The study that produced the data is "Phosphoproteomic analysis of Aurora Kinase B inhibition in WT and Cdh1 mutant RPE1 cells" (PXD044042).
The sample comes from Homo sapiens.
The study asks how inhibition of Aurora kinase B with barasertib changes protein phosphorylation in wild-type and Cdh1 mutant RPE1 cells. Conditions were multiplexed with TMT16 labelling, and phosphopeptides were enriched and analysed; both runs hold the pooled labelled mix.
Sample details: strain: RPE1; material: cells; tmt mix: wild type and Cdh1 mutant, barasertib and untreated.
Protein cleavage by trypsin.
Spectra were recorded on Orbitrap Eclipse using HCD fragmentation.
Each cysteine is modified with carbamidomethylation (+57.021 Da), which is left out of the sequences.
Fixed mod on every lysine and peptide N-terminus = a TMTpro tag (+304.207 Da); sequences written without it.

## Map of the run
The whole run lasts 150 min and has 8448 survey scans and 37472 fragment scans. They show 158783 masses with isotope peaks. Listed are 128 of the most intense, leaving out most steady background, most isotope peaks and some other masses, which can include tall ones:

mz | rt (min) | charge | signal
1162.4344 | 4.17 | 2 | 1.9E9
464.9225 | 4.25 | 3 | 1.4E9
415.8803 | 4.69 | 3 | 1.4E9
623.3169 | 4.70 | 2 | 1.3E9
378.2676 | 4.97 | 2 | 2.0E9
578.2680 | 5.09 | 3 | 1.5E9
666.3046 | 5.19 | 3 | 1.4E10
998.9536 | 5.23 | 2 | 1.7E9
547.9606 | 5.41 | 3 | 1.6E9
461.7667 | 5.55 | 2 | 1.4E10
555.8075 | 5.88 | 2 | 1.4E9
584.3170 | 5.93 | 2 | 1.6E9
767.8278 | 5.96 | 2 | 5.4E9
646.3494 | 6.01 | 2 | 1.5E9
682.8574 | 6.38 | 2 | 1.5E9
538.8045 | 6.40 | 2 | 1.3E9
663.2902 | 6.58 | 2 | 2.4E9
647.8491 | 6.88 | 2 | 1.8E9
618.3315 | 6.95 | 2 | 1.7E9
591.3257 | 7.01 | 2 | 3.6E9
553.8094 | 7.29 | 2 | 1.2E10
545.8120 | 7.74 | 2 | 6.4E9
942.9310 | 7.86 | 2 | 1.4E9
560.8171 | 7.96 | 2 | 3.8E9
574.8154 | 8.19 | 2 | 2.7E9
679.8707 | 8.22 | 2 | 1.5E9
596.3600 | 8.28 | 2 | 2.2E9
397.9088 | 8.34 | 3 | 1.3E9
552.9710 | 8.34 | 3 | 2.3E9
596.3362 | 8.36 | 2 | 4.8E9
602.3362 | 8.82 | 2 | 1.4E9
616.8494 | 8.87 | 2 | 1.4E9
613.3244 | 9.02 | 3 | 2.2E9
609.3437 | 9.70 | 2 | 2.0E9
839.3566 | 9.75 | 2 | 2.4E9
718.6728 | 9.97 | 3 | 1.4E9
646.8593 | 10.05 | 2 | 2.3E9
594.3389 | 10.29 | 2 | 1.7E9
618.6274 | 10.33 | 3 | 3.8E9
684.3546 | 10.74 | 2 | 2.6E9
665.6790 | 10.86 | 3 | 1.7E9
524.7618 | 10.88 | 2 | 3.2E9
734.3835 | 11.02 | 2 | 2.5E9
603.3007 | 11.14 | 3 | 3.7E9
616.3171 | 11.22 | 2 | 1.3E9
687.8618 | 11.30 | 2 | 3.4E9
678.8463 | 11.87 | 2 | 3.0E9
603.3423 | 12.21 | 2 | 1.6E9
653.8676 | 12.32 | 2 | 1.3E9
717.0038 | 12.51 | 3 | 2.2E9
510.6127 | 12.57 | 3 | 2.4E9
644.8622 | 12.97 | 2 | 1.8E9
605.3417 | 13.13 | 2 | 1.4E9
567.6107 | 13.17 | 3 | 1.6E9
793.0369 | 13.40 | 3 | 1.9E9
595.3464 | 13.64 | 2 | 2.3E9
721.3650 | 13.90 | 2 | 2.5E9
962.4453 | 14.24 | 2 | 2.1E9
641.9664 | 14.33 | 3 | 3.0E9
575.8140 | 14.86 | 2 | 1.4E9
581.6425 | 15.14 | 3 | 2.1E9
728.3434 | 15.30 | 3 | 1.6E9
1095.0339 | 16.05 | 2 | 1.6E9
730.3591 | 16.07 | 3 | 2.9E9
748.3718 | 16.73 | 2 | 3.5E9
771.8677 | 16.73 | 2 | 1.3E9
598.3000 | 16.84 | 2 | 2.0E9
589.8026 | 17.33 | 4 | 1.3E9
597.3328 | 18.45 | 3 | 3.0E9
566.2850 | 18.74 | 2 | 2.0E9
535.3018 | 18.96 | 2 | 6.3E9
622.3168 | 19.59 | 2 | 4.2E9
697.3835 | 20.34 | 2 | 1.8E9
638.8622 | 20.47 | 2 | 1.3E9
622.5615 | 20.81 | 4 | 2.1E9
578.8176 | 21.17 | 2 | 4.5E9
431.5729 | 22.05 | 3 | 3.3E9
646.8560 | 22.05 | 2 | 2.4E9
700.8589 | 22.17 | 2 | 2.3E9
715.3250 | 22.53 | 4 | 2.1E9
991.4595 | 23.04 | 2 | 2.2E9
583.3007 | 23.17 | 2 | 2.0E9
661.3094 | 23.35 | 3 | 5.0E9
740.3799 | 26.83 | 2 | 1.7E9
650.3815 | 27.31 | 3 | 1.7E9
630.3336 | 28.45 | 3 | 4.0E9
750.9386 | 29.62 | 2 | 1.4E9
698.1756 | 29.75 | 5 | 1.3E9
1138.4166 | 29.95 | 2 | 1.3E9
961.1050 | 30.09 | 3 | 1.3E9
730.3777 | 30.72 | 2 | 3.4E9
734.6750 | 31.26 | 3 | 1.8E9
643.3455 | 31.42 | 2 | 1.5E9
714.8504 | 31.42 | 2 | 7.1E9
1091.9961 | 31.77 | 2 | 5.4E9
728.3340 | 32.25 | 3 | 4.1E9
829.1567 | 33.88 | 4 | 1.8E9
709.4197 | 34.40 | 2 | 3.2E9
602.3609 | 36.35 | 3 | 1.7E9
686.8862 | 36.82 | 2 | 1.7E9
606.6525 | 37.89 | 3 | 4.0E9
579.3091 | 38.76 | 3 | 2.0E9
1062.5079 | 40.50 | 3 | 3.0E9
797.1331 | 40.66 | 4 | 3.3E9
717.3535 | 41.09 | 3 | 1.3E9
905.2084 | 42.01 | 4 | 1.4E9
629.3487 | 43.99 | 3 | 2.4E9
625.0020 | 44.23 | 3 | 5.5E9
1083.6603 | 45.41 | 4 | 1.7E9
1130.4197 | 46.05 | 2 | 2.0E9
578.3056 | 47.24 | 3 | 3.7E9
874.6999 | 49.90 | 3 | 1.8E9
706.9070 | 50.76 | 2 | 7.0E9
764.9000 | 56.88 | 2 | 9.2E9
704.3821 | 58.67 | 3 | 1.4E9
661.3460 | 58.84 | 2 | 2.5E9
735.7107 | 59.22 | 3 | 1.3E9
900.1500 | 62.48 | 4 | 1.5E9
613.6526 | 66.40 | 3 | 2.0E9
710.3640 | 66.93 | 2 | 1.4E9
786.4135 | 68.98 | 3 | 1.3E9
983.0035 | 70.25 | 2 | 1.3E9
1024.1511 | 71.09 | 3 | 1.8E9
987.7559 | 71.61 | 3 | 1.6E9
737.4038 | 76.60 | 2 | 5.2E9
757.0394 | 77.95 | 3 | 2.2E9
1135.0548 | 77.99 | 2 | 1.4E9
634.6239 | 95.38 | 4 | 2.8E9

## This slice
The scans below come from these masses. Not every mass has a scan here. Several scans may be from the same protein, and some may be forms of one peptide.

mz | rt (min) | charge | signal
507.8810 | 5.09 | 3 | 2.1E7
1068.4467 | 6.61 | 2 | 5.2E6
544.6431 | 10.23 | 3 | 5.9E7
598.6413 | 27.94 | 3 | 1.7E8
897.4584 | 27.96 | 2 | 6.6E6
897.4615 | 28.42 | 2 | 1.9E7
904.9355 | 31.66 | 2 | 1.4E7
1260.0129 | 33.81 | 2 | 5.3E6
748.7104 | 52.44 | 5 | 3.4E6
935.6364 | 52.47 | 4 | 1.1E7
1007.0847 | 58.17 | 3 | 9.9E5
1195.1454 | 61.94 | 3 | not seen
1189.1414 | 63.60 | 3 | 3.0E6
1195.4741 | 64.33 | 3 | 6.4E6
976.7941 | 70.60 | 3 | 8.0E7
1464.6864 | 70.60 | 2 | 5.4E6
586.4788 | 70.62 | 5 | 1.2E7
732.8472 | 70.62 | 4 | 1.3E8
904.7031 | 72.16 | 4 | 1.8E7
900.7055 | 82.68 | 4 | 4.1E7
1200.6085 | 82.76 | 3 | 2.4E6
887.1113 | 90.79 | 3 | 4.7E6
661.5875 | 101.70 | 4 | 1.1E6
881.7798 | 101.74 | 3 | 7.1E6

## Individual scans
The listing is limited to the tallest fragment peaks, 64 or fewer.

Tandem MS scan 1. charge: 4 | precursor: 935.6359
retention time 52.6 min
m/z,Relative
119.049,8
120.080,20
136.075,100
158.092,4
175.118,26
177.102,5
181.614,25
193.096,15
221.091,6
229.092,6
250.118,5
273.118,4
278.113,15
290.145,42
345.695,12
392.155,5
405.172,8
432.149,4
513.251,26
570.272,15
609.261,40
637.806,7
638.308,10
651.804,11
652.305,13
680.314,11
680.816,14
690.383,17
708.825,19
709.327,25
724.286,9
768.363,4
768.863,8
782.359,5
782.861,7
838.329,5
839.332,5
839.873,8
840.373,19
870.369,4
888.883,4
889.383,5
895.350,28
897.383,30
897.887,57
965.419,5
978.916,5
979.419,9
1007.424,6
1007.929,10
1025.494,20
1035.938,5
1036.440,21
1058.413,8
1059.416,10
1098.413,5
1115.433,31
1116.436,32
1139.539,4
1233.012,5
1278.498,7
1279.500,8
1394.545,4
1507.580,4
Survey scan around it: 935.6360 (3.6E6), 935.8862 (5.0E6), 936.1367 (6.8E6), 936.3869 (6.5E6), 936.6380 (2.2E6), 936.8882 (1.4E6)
First choice: RGGDGYDGGYGGFDDYGGYNNYGYGNDGFDDR - confident, 99%
Source protein: Heterogeneous nuclear ribonucleoprotein H3 (HNRNPH3, P31942)
Assigned peaks: 136.08 Imm-Y, 897.89 b15++ M+1, 290.15 y2, 609.26 y5, 1116.44 y10 M+1, 1115.43 y10, 897.38 b15++, 895.35 y8, 175.12 y1, 513.25 b7++, 709.33 b12++ M+1, 1025.49 b7, 120.08 Imm-F, 708.83 b12++, 690.38 b4, 193.10 GY-CO internal, 570.27 b9++, 278.11 YN internal, 680.82 b11++ M+1, 652.31 b10++ M+1, 345.70 b4++, 651.80 b10++, 680.31 b11++, 1007.93 b17++ M+1, 1059.42 y9 M+1, 724.29 y6, 979.42 b16++ M+1, 1058.41 y9, 405.17 y3, 1279.50 y11 M+1, 839.87 b14++, 1278.50 y11, 782.86 b13++ M+1, 1007.42 b17++, 221.09 GY internal, 229.09 NN internal, 1035.94 b18++, 392.16 YNN internal, 1098.41 y10-NH3, 782.36 b13++, 838.33 y7, 978.92 b16++, 250.12 YN-CO internal, 158.09 y1-NH3, 1139.54 b9, 273.12 y2-NH3

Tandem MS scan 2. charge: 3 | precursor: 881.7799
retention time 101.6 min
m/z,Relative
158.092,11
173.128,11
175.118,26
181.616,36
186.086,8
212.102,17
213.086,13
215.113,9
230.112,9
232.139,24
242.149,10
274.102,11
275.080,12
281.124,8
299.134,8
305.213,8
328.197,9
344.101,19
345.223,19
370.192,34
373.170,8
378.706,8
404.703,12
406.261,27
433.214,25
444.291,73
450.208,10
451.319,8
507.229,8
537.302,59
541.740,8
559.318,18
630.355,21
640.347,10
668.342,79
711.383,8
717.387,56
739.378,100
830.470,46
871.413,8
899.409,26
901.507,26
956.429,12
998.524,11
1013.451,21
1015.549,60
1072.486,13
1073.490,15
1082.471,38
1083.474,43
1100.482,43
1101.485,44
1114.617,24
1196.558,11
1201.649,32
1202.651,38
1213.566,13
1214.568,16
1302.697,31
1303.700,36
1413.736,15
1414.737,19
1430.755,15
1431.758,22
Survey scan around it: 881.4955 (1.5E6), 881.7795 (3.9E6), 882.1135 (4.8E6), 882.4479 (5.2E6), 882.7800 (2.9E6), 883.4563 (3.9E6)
First choice: TMMACGGSIQTSVNALSADVLGR - confident, 99%
Source protein: T-complex protein 1 subunit eta (CCT7, Q99832)
Assigned peaks: 739.38 b4, 668.34 b3, 444.29 y4, 1015.55 y10, 537.30 b2, 717.39 y7, 830.47 y8, 1101.49 b8 M+1, 1100.48 b8, 1083.47 b8-H2O M+1, 1082.47 b8-H2O, 1202.65 y12 M+1, 1303.70 y13 M+1, 1201.65 y12, 1302.70 y13, 406.26 b1, 901.51 y9, 899.41 b5, 175.12 y1, 1114.62 y11, 232.14 y2, 1431.76 y14 M+1, 1013.45 b7, 630.36 y6, 345.22 y3, 1414.74 y14-NH3 M+1, 559.32 y5, 212.10 QT-H2O internal, 1214.57 b9 M+1, 1430.76 y14, 1413.74 y14-NH3, 1073.49 a8 M+1, 1213.57 b9, 1072.49 a8, 275.08 CGG internal, 956.43 b6, 274.10 SAD internal, 158.09 y1-NH3, 998.52 y10-NH3, 640.35 a3, 242.15 IQ internal, 215.11 y2-NH3, 230.11 QT internal, 328.20 y3-NH3, 871.41 a5, 186.09 NA internal, 711.38 a4, 373.17 SADV internal, 305.21 intact tag

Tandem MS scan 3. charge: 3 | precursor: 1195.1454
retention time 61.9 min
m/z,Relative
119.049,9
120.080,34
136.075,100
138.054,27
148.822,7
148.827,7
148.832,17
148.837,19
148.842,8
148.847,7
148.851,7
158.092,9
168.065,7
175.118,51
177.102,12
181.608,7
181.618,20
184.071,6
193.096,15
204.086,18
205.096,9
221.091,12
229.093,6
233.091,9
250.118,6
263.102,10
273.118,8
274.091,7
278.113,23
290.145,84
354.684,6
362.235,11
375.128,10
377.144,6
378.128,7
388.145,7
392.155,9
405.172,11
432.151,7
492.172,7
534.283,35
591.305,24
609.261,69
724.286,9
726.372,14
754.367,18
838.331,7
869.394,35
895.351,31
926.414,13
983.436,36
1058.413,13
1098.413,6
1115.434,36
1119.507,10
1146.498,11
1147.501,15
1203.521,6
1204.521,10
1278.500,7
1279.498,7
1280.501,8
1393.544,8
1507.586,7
Relative to scan 1, the neutral mass is about 156.10 Da lighter. Shared peaks include scan 1's y3, y5, y6, y7, y8, y9, y10 and y11. Shifted by that mass: that scan's b4 to 534.28 (b3 here), b7 to 869.39 (b6 here), b9 to 983.44 (b8 here).
First choice: GGDGYDGGYGGFDDYGGYNNYGYGNDGFDDR - confident, 99%
Source protein: Heterogeneous nuclear ribonucleoprotein H3 (HNRNPH3, P31942)
Assigned peaks: 136.08 Imm-Y, 290.15 y2, 609.26 y5, 175.12 y1, 1115.43 y10, 983.44 b8, 869.39 b6, 534.28 b3, 120.08 Imm-F, 895.35 y8, 591.31 b4, 278.11 YN internal, 754.37 b5, 193.10 GY-CO internal, 726.37 a5, 926.41 b7, 1058.41 y9, 177.10 GF-CO internal, 221.09 GY internal, 405.17 y3, 1146.50 b9, 362.24 b1, 263.10 FD internal, 158.09 y1-NH3, 205.10 GF internal, 724.29 y6, 392.16 YNN internal, 273.12 y2-NH3, 1280.50 y11 M+2, 1279.50 y11 M+1, 388.15 y3-NH3, 378.13 FDD internal, 1278.50 y11, 838.33 y7, 377.14 GGFD internal, 1098.41 y10-NH3, 1203.52 b10, 250.12 YN-CO internal, 229.09 NN internal

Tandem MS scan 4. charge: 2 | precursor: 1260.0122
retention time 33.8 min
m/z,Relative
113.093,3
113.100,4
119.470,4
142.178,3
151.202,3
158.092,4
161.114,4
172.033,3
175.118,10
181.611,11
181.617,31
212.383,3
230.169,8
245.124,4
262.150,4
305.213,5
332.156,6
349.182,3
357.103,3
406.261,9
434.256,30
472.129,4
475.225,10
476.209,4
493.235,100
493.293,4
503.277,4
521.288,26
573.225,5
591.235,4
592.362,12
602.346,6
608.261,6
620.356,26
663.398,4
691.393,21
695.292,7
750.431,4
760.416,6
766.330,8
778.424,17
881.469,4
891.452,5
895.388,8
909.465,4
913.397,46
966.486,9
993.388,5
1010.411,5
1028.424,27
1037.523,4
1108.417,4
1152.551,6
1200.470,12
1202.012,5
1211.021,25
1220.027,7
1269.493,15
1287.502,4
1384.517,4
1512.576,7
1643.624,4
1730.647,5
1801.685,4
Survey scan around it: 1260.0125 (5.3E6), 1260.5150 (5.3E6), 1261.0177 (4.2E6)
First choice: ESVASMGADS(ph)GDDFASDGSSSR - confident, 99%
Source protein: Golgin subfamily A member 1 (GOLGA1, Q92805)
Assigned peaks: 493.24 y5, 913.40 y9, 434.26 b1, 1028.42 y10, 620.36 b3, 521.29 b2, 1211.02 p-H3PO4++, 691.39 b4, 778.42 b5, 1269.49 y13-H3PO4, 592.36 a3, 1200.47 y12, 475.23 y5-H2O, 175.12 y1, 406.26 a1, 966.49 b7, 895.39 y9-H2O, 766.33 y8, 1512.58 y16-H3PO4, 695.29 y7, 608.26 y6, 332.16 y3-NH3, 1152.55 b9, 760.42 b5-H2O, 602.35 b3-H2O, 891.45 b6-H2O, 305.21 intact tag, 1010.41 y10-H2O, 1730.65 y18-H3PO4, 476.21 y5-NH3, 158.09 y1-NH3, 245.12 y2-NH3, 493.29 a2, 663.40 a4, 503.28 b2-H2O, 750.43 a5, 881.47 a6, 1801.69 y19-H3PO4, 1384.52 y14-H3PO4, 909.47 b6, 591.24 y6-NH3, 262.15 y2, 1037.52 b8, 1643.62 y17-H3PO4, 349.18 y3

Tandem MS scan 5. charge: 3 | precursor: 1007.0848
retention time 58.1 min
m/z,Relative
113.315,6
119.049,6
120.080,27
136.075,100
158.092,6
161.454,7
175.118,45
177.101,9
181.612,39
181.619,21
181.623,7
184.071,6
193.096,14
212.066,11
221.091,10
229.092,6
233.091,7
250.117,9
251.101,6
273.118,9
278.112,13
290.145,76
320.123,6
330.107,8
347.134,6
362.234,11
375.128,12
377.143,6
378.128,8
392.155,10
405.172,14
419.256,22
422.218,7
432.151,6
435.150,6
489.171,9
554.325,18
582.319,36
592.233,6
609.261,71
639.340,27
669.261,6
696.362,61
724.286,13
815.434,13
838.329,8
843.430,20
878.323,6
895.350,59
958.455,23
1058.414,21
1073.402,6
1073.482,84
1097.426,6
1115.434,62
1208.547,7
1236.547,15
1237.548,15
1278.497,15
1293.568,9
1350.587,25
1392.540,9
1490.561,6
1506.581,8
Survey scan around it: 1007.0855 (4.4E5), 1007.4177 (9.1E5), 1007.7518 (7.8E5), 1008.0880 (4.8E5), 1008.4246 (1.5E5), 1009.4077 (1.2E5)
Compared with scan 3, the neutral mass is about 564.18 Da lighter. Shared peaks include scan 3's y3, y5, y6, y7, y8, y9, y10 and y11. Moved by the same mass: scan 3's b8 to 419.26 (b2 here), b9 to 582.32 (b3 here), b10 to 639.34 (b4 here).
First choice: GGYGGFDDYGGYNNYGYGNDGFDDR - confident, 99%
Source protein: Heterogeneous nuclear ribonucleoprotein H3 (HNRNPH3, P31942)
Assigned peaks: 136.08 Imm-Y, 1073.48 b8, 290.15 y2, 609.26 y5, 1115.43 y10, 696.36 b5, 895.35 y8, 175.12 y1, 582.32 b3, 120.08 Imm-F, 639.34 b4, 1350.59 b11, 958.46 b7, 419.26 b2, 1058.41 y9, 843.43 b6, 554.33 a3, 1278.50 y11, 1237.55 b9 M+1, 1236.55 b9, 193.10 GY-CO internal, 405.17 y3, 278.11 YN internal, 815.43 a6, 724.29 y6, 362.23 b1, 221.09 GY internal, 392.16 YNN internal, 250.12 YN-CO internal, 1392.54 y12, 273.12 y2-NH3, 1293.57 b10, 1506.58 y13, 378.13 FDD internal, 838.33 y7, 1208.55 a9, 435.15 GFDD internal, 1097.43 y10-H2O, 158.09 y1-NH3, 229.09 NN internal, 878.32 y8-NH3, 320.12 GFD internal, 377.14 GGFD internal, 592.23 y5-NH3

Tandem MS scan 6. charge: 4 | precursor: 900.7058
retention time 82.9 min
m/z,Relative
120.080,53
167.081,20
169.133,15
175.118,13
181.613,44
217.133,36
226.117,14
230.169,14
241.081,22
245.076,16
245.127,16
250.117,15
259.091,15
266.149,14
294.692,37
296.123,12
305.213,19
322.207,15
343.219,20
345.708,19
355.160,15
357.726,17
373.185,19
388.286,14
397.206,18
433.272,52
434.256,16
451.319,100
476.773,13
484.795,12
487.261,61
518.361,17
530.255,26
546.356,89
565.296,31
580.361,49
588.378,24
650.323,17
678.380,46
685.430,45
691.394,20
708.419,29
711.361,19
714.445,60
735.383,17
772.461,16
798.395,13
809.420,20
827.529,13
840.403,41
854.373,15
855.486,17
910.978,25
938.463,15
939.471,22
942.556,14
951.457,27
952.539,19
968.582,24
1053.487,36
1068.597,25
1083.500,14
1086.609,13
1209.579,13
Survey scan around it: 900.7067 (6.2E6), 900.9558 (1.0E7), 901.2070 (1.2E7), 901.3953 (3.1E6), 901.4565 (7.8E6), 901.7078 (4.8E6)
First choice: QLPALDGSLMGPES(ph)PPAQEEEAPVSPHK - probable, 85%
Source protein: Protein KRI1 homolog (KRI1, Q8N9T8)
Assigned peaks: 451.32 y1, 546.36 b2, 714.45 b4, 433.27 b1, 685.43 y3, 294.69 y2++, 1068.60 b8-H2O, 968.58 y6, 588.38 y2, 343.22 y3++, 305.21 intact tag, 397.21 PALD internal, 518.36 a2, 772.46 y4, 266.15 PPA internal, 942.56 b6, 827.53 b5, 1086.61 b8, 484.80 y6++

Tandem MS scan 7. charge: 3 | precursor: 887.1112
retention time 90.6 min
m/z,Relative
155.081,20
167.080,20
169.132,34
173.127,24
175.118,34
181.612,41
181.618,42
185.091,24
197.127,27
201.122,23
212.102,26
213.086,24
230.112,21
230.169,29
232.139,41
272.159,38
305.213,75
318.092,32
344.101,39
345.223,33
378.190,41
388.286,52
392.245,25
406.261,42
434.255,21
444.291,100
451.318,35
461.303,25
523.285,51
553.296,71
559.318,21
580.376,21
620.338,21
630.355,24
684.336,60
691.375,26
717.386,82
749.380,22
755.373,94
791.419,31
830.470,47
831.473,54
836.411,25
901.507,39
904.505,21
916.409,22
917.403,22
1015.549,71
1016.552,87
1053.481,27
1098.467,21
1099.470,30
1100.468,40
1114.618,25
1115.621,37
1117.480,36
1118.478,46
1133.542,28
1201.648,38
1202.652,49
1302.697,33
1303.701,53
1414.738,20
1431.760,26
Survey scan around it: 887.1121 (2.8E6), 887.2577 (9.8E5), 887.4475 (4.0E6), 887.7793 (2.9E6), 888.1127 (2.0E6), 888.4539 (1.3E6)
Compared with scan 2, this peptide measures about 15.99 Da heavier. The peaks in common include that scan's y6, y7, y8, y9, y10, y11, y12 and y13. Shifted by that mass: scan 2's b2 to 553.30, b3 to 684.34, b4 to 755.37.
First choice: TM(ox)MACGGSIQTSVNALSADVLGR - probable, 95%
Source protein: T-complex protein 1 subunit eta (CCT7, Q99832)
Assigned peaks: 444.29 y4, 755.37 b4, 1016.55 y10 M+1, 717.39 y7, 305.21 intact tag, 1015.55 y10, 553.30 b2, 684.34 b3, 1202.65 y12 M+1, 830.47 y8, 406.26 b1, 232.14 y2, 901.51 y9, 272.16 ALS internal, 1201.65 y12, 175.12 y1, 345.22 y3, 1302.70 y13, 691.38 b4-CH4SO, 1114.62 y11, 630.36 y6, 620.34 b3-CH4SO, 559.32 y5, 1098.47 b8-H2O

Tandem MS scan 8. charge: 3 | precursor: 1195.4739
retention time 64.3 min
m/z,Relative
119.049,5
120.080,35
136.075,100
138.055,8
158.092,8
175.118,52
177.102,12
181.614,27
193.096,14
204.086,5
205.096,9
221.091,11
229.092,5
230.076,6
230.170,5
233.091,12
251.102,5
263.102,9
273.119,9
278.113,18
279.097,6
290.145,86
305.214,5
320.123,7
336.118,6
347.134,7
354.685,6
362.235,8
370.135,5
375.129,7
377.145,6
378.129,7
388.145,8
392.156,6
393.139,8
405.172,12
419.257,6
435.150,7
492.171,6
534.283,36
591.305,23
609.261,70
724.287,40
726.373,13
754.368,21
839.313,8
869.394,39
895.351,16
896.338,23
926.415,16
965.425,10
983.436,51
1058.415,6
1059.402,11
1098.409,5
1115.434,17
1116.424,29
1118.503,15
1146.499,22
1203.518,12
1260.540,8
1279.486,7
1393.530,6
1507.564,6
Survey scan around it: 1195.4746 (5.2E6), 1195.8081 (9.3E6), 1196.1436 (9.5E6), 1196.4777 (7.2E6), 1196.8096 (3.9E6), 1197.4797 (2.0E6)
Against scan 3, the neutral mass is about 0.99 Da heavier. The peaks in common include that scan's b8, b9, b10, y1, y2, y3, y5 and y6. Shifted by that mass: scan 3's y7 to 839.31, y8 to 896.34, y9 to 1059.40, y10 to 1116.42, y11 to 1279.49.
First choice: GGDGYDGGYGGFDDYGGYNNYGYGN(deam)DGFDDR - confident, 98%
Source protein: Heterogeneous nuclear ribonucleoprotein H3 (HNRNPH3, P31942)
Assigned peaks: 136.08 Imm-Y, 290.15 y2, 609.26 y5, 175.12 y1, 983.44 b8, 724.29 y6, 869.39 b6, 534.28 b3, 120.08 Imm-F, 1116.42 y10, 591.31 b4, 896.34 y8, 1146.50 b9, 754.37 b5, 278.11 YN internal, 926.42 b7, 1118.50 a9, 193.10 GY-CO internal, 726.37 a5, 177.10 GF-CO internal, 1203.52 b10, 405.17 y3, 221.09 GY internal, 1059.40 y9, 965.43 b8-H2O, 273.12 y2-NH3, 205.10 GF internal, 263.10 FD internal, 362.24 b1, 388.15 y3-NH3, 393.14 GDGY internal, 158.09 y1-NH3, 839.31 y7, 1260.54 b11, 435.15 GFDD internal, 378.13 FDD internal, 1279.49 y11, 320.12 GFD internal, 392.16 YNN internal, 419.26 b2, 336.12 DGY internal, 279.10 YD internal, 377.15 GGFD internal, 1393.53 y12, 1507.56 y13, 230.08 GDG internal, 229.09 NN internal, 1098.41 y10-H2O, 251.10 YD-CO internal, 305.21 intact tag

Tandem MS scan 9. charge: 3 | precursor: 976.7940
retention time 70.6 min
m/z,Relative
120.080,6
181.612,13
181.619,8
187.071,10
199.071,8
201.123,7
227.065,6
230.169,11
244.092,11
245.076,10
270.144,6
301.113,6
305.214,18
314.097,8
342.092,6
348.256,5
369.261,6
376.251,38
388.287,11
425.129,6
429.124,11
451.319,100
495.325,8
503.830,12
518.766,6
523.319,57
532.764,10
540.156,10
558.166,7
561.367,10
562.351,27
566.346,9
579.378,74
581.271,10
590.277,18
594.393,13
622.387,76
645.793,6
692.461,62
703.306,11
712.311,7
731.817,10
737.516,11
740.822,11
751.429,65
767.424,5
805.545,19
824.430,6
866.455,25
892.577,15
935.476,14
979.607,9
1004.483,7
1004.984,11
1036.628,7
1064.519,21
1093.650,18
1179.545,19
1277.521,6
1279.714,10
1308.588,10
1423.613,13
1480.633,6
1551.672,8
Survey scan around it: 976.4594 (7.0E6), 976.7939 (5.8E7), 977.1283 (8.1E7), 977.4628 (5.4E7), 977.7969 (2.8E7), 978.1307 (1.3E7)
First choice: AFVEDS(ph)EDEDGAGEGGSSLLQK - confident, 99%
Source protein: Protein KRI1 homolog (KRI1, Q8N9T8)
Assigned peaks: 451.32 y1, 622.39 b3, 579.38 y2, 751.43 b4, 692.46 y3, 523.32 b2, 376.25 b1, 562.35 y2-NH3, 866.46 b5, 1064.52 b7-H3PO4, 1179.55 b8-H3PO4, 805.55 y4, 1093.65 y8, 305.21 intact tag, 892.58 y5, 935.48 b6-H3PO4, 1423.61 b10-H3PO4, 594.39 a3, 244.09 DGA internal, 1308.59 b9-H3PO4, 245.08 ED internal, 187.07 GE internal, 1279.71 y10, 561.37 y2-H2O, 979.61 y6, 1551.67 b12-H3PO4, 495.33 a2, 201.12 SL internal, 1036.63 y7, 227.07 ED-H2O internal, 1277.52 b8, 301.11 DGAG internal, 1480.63 b11-H3PO4, 120.08 Imm-F, 348.26 a1

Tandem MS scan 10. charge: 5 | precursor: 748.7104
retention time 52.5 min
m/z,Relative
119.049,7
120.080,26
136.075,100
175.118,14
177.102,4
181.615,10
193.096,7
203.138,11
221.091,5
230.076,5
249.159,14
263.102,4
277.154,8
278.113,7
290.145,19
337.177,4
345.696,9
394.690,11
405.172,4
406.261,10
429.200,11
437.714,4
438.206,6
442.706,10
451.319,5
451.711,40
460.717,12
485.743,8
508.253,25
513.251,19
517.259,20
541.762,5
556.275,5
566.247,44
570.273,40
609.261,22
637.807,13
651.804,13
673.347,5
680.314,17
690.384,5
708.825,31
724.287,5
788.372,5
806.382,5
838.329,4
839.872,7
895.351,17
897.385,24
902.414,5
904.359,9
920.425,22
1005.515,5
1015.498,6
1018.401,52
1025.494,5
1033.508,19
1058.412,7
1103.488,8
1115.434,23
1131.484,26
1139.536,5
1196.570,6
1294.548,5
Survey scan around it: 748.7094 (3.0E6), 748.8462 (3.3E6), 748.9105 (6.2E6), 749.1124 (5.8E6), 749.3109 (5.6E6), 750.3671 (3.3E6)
The same neutral mass as scan 1, at another charge and at about the same time. The peaks in common include that scan's y2, y3, y5, y6, y7, y8, y9 and y10.
First choice: RGGDGYDGGYGGFDDYGGYNNYGYGNDGFDDR - confident, 99%
Source protein: Heterogeneous nuclear ribonucleoprotein H3 (HNRNPH3, P31942)
Assigned peaks: 136.08 Imm-Y, 570.27 b9++, 708.83 b12++, 120.08 Imm-F, 897.39 b15++, 1115.43 y10, 609.26 y5, 290.15 y2, 513.25 b7++, 680.31 b11++, 895.35 y8, 175.12 y1, 651.80 b10++, 345.70 b4++, 193.10 GY-CO internal, 1058.41 y9, 278.11 YN internal, 839.87 b14++, 690.38 b4, 724.29 y6, 1025.49 b7, 1139.54 b9, 221.09 GY internal, 230.08 ND internal, 541.76 b8++, 405.17 y3, 838.33 y7, 263.10 FD internal

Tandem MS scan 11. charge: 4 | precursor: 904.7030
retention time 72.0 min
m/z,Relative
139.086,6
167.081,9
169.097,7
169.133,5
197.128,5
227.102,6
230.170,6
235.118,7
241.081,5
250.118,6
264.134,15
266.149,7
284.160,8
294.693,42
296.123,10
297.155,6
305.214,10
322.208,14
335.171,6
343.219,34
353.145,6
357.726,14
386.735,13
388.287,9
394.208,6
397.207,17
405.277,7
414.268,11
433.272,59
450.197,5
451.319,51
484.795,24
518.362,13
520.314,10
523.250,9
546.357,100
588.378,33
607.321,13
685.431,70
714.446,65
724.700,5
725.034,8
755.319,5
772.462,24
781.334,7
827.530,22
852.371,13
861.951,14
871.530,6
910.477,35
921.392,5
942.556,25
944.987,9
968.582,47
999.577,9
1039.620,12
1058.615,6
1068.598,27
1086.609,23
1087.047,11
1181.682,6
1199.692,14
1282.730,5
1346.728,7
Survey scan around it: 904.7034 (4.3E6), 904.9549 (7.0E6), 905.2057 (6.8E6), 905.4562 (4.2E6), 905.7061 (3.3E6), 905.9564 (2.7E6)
Against scan 6, the neutral mass is about 15.99 Da heavier. Recurring here: scan 6's y1, y2, y2++, y3, y3++, y4, y6 and y6++.
First choice: QLPALDGSLM(ox)GPES(ph)PPAQEEEAPVSPHK - confident, 99%
Source protein: Protein KRI1 homolog (KRI1, Q8N9T8)
Assigned peaks: 546.36 b2, 685.43 y3, 714.45 b4, 433.27 b1, 451.32 y1, 968.58 y6, 294.69 y2++, 910.48 y14++, 343.22 y3++, 588.38 y2, 1068.60 b8-H2O, 942.56 b6, 772.46 y4, 484.80 y6++, 1086.61 b8, 827.53 b5, 397.21 PALD internal, 861.95 y13++, 1199.69 b9, 518.36 a2, 607.32 y14+++, 386.74 y4++, 1039.62 y7, 305.21 intact tag, 520.31 y7++, 523.25 PPAQE internal, 944.99 y15-H3PO4++, 999.58 b7, 284.16 PVS internal, 1346.73 b10, 235.12 PH internal, 405.28 a1, 169.10 PA internal, 266.15 PPA internal, 297.16 PAQ internal, 394.21 PPAQ internal, 1181.68 b9-H2O, 227.10 PE internal, 1058.62 a8, 871.53 y5, 169.13 PV-CO internal, 1282.73 b10-CH4SO, 197.13 PV internal

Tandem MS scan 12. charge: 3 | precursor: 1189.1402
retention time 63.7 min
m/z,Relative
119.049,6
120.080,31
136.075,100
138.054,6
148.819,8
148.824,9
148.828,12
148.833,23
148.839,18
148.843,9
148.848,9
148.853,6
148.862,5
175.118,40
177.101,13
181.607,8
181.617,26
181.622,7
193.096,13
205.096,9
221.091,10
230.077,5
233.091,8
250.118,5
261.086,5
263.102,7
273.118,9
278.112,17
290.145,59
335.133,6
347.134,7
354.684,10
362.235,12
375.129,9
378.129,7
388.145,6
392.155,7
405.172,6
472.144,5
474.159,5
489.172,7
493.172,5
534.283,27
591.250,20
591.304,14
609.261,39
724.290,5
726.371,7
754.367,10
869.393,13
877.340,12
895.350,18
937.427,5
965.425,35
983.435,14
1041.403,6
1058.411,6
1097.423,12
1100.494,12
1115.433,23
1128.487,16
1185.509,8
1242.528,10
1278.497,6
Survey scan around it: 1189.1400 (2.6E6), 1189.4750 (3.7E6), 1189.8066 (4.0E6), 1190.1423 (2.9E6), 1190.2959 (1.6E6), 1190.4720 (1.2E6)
First choice: unidentified

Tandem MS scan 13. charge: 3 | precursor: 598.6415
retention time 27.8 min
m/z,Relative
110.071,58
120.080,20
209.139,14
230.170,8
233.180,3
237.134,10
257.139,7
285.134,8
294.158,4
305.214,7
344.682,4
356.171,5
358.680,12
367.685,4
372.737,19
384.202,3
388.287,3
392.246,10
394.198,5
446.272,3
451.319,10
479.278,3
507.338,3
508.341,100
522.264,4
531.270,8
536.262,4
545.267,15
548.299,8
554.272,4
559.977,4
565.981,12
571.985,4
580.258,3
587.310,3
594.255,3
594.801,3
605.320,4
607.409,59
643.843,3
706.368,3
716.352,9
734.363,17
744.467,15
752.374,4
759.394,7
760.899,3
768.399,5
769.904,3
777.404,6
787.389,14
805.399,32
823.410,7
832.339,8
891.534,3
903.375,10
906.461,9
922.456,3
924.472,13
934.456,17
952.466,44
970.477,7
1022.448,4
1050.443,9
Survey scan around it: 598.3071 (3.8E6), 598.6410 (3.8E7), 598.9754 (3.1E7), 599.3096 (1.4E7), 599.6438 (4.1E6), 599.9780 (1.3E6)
First choice: SSS(ph)GEAFHVGK - probable, 95% or SS(ph)SGEAFHVGK - unlikely, 5%
Source protein: Alpha-2-HS-glycoprotein (AHSG, P12763, Bos taurus), a common contaminant
Assigned peaks for the first candidate: 508.34 y2, 607.41 y3, 110.07 Imm-H, 952.47 b7-H3PO4, 805.40 b6-H3PO4, 120.08 Imm-F, 372.74 y4++, 734.36 b5-H3PO4, 744.47 y4, 545.27 b8-H3PO4++, 209.14 HV-CO internal, 565.98 p-H3PO4+++, 903.38 b6, 392.25 b1, 451.32 y1, 237.13 HV internal, 1050.44 b7, 832.34 b5, 285.13 FH internal, 548.30 b3-H3PO4, 257.14 FH-CO internal, 305.21 intact tag, 356.17 AFH internal, 1022.45 a7, 294.16 HVG internal, 605.32 b4-H3PO4, 479.28 b2, 594.80 b9-H3PO4++, 891.53 y5, 446.27 y5++, 594.26 b8++, 384.20 FHV internal

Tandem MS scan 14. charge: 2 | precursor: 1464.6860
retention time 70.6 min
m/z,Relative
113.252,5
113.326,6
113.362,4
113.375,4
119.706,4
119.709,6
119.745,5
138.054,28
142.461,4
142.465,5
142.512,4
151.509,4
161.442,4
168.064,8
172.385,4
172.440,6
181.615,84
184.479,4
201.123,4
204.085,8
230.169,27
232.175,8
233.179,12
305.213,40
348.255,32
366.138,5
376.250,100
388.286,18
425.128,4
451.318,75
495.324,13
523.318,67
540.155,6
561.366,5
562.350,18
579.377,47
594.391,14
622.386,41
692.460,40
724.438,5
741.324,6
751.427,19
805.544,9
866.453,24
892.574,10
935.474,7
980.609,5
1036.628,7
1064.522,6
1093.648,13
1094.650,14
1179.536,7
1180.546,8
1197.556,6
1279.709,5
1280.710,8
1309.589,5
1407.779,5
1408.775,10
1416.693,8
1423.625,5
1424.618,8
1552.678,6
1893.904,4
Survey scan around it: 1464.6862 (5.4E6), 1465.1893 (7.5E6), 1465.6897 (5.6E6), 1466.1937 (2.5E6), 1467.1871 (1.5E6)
Same neutral mass as scan 9, in a different charge state and at about the same time. Shared peaks include scan 9's y1, y2, y3, y4, y5, y7, y8 and y10.
First choice: AFVEDS(ph)EDEDGAGEGGSSLLQK - confident, 99%
Source protein: Protein KRI1 homolog (KRI1, Q8N9T8)
Assigned peaks: 376.25 b1, 451.32 y1, 523.32 b2, 579.38 y2, 622.39 b3, 305.21 intact tag, 692.46 y3, 348.26 a1, 866.45 b5, 751.43 b4, 562.35 y2-NH3, 1094.65 y8 M+1, 594.39 a3, 495.32 a2, 1093.65 y8, 892.57 y5, 805.54 y4, 1180.55 b8-H3PO4 M+1, 1424.62 b10-H3PO4 M+1, 1280.71 y10 M+1, 935.47 b6-H3PO4, 1036.63 y7, 1179.54 b8-H3PO4, 1064.52 b7-H3PO4, 561.37 y2-H2O, 1279.71 y10, 1423.63 b10-H3PO4, 1407.78 y12, 201.12 SL internal

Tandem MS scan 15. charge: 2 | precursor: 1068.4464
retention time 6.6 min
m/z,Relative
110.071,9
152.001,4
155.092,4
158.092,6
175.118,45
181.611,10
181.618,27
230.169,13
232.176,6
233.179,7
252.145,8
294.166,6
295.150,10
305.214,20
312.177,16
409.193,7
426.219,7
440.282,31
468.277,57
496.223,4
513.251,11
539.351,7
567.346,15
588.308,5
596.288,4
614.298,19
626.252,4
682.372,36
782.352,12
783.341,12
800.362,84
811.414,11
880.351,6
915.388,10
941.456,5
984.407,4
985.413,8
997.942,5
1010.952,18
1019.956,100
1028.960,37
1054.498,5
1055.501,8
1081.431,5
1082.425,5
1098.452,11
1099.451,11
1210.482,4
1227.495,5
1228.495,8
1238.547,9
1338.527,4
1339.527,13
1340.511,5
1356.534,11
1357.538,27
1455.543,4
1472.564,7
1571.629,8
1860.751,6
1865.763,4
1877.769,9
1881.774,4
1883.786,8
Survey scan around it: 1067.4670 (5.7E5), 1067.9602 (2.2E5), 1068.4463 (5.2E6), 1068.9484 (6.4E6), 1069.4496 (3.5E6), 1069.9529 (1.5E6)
First choice: YVDEENS(ph)DGETSNHR - confident, 99%
Source protein: Protein KRI1 homolog (KRI1, Q8N9T8)
Assigned peaks: 800.36 y7, 468.28 b1, 175.12 y1, 682.37 b3, 440.28 a1, 305.21 intact tag, 614.30 y5, 312.18 y2, 567.35 b2, 783.34 y7-NH3, 782.35 y7-H2O, 1099.45 y10-H3PO4 M+1, 811.41 b4, 1098.45 y10-H3PO4, 1356.53 y12-H3PO4, 513.25 y4, 915.39 y8, 295.15 y2-NH3, 110.07 Imm-H, 1238.55 b8-H3PO4, 409.19 y3-NH3, 539.35 a2, 426.22 y3, 294.17 y2-H2O, 158.09 y1-NH3, 1227.50 y11-H3PO4, 1054.50 b6, 496.22 y4-NH3, 984.41 y9-H3PO4, 596.29 y5-H2O

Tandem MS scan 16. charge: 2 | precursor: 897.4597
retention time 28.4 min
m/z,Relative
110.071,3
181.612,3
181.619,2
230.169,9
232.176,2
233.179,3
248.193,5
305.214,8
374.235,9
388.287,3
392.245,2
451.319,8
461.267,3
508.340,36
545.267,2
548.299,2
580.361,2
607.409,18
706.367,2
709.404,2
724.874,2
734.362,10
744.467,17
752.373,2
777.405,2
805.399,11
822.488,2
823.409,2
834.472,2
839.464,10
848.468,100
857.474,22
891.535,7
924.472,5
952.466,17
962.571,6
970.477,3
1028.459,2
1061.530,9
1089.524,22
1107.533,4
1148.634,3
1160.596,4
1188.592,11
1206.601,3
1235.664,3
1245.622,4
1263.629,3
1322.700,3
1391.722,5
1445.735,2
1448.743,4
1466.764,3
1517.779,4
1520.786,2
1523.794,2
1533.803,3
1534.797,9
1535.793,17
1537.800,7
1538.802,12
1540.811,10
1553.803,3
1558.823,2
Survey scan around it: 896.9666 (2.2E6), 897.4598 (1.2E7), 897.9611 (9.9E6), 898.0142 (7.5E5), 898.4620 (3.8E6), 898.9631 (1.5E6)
Same neutral mass as scan 13, in a different charge state. A modification may sit on another residue here, which would move the fragments between the two sites. Recurring here: scan 13's y1, y2, y3, y4 and y5.
First choice: S(ph)SSGEAFHVGK - likely, 80% or SS(ph)SGEAFHVGK - unlikely, 20%
Source protein: Alpha-2-HS-glycoprotein (AHSG, P12763, Bos taurus), a common contaminant
Assigned peaks for the first candidate: 848.47 p-H3PO4++, 508.34 y2, 1089.52 b8-H3PO4, 607.41 y3, 744.47 y4, 952.47 b7-H3PO4, 805.40 b6-H3PO4, 1188.59 b9-H3PO4, 734.36 b5-H3PO4, 451.32 y1, 305.21 intact tag, 891.54 y5, 962.57 y6, 1245.62 b10-H3PO4, 110.07 Imm-H, 1322.70 y10, 1148.63 y8, 461.27 b2-H3PO4, 1235.66 y9, 548.30 b3-H3PO4, 545.27 b8-H3PO4++

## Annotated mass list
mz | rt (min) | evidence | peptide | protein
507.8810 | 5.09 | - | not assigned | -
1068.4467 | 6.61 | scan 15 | YVDEENS(ph)DGETSNHR | KRI1
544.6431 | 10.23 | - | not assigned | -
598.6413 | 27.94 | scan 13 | SSS(ph)GEAFHVGK (site uncertain) | AHSG of Bos taurus, a contaminant
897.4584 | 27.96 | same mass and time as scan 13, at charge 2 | SSS(ph)GEAFHVGK (site uncertain) | AHSG of Bos taurus, a contaminant
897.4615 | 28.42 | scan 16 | S(ph)SSGEAFHVGK (site uncertain) | AHSG of Bos taurus, a contaminant
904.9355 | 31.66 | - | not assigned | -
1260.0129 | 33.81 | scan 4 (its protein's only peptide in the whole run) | ESVASMGADS(ph)GDDFASDGSSSR | GOLGA1 (rests on one peptide)
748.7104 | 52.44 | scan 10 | RGGDGYDGGYGGFDDYGGYNNYGYGNDGFDDR | HNRNPH3
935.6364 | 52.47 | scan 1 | RGGDGYDGGYGGFDDYGGYNNYGYGNDGFDDR | HNRNPH3
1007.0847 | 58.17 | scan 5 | GGYGGFDDYGGYNNYGYGNDGFDDR | HNRNPH3
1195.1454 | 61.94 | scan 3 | GGDGYDGGYGGFDDYGGYNNYGYGNDGFDDR | HNRNPH3
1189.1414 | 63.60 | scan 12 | not assigned | -
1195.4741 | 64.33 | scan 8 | GGDGYDGGYGGFDDYGGYNNYGYGN(deam)DGFDDR | HNRNPH3
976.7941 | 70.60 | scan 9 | AFVEDS(ph)EDEDGAGEGGSSLLQK | KRI1
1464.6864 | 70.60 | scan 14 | AFVEDS(ph)EDEDGAGEGGSSLLQK | KRI1
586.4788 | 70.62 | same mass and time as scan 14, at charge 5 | AFVEDS(ph)EDEDGAGEGGSSLLQK | KRI1
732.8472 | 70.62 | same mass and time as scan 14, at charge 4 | AFVEDS(ph)EDEDGAGEGGSSLLQK | KRI1
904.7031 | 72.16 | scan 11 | QLPALDGSLM(ox)GPES(ph)PPAQEEEAPVSPHK | KRI1
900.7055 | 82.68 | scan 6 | QLPALDGSLMGPES(ph)PPAQEEEAPVSPHK | KRI1
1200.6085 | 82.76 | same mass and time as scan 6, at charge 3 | QLPALDGSLMGPES(ph)PPAQEEEAPVSPHK | KRI1
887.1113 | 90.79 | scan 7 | TM(ox)MACGGSIQTSVNALSADVLGR | CCT7
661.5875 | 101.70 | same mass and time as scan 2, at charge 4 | TMMACGGSIQTSVNALSADVLGR | CCT7
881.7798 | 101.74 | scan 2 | TMMACGGSIQTSVNALSADVLGR | CCT7

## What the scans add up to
- Scans 1, 3, 5, 8 and 10: 3 peptides of Heterogeneous nuclear ribonucleoprotein H3 (HNRNPH3, P31942). These scans cover residues 138-169 of its 346 residues.
- Scans 6, 9, 11, 14 and 15: 3 peptides of Protein KRI1 homolog (KRI1, Q8N9T8). These scans cover residues 130-144, 166-187 and 615-642 of its 703 residues.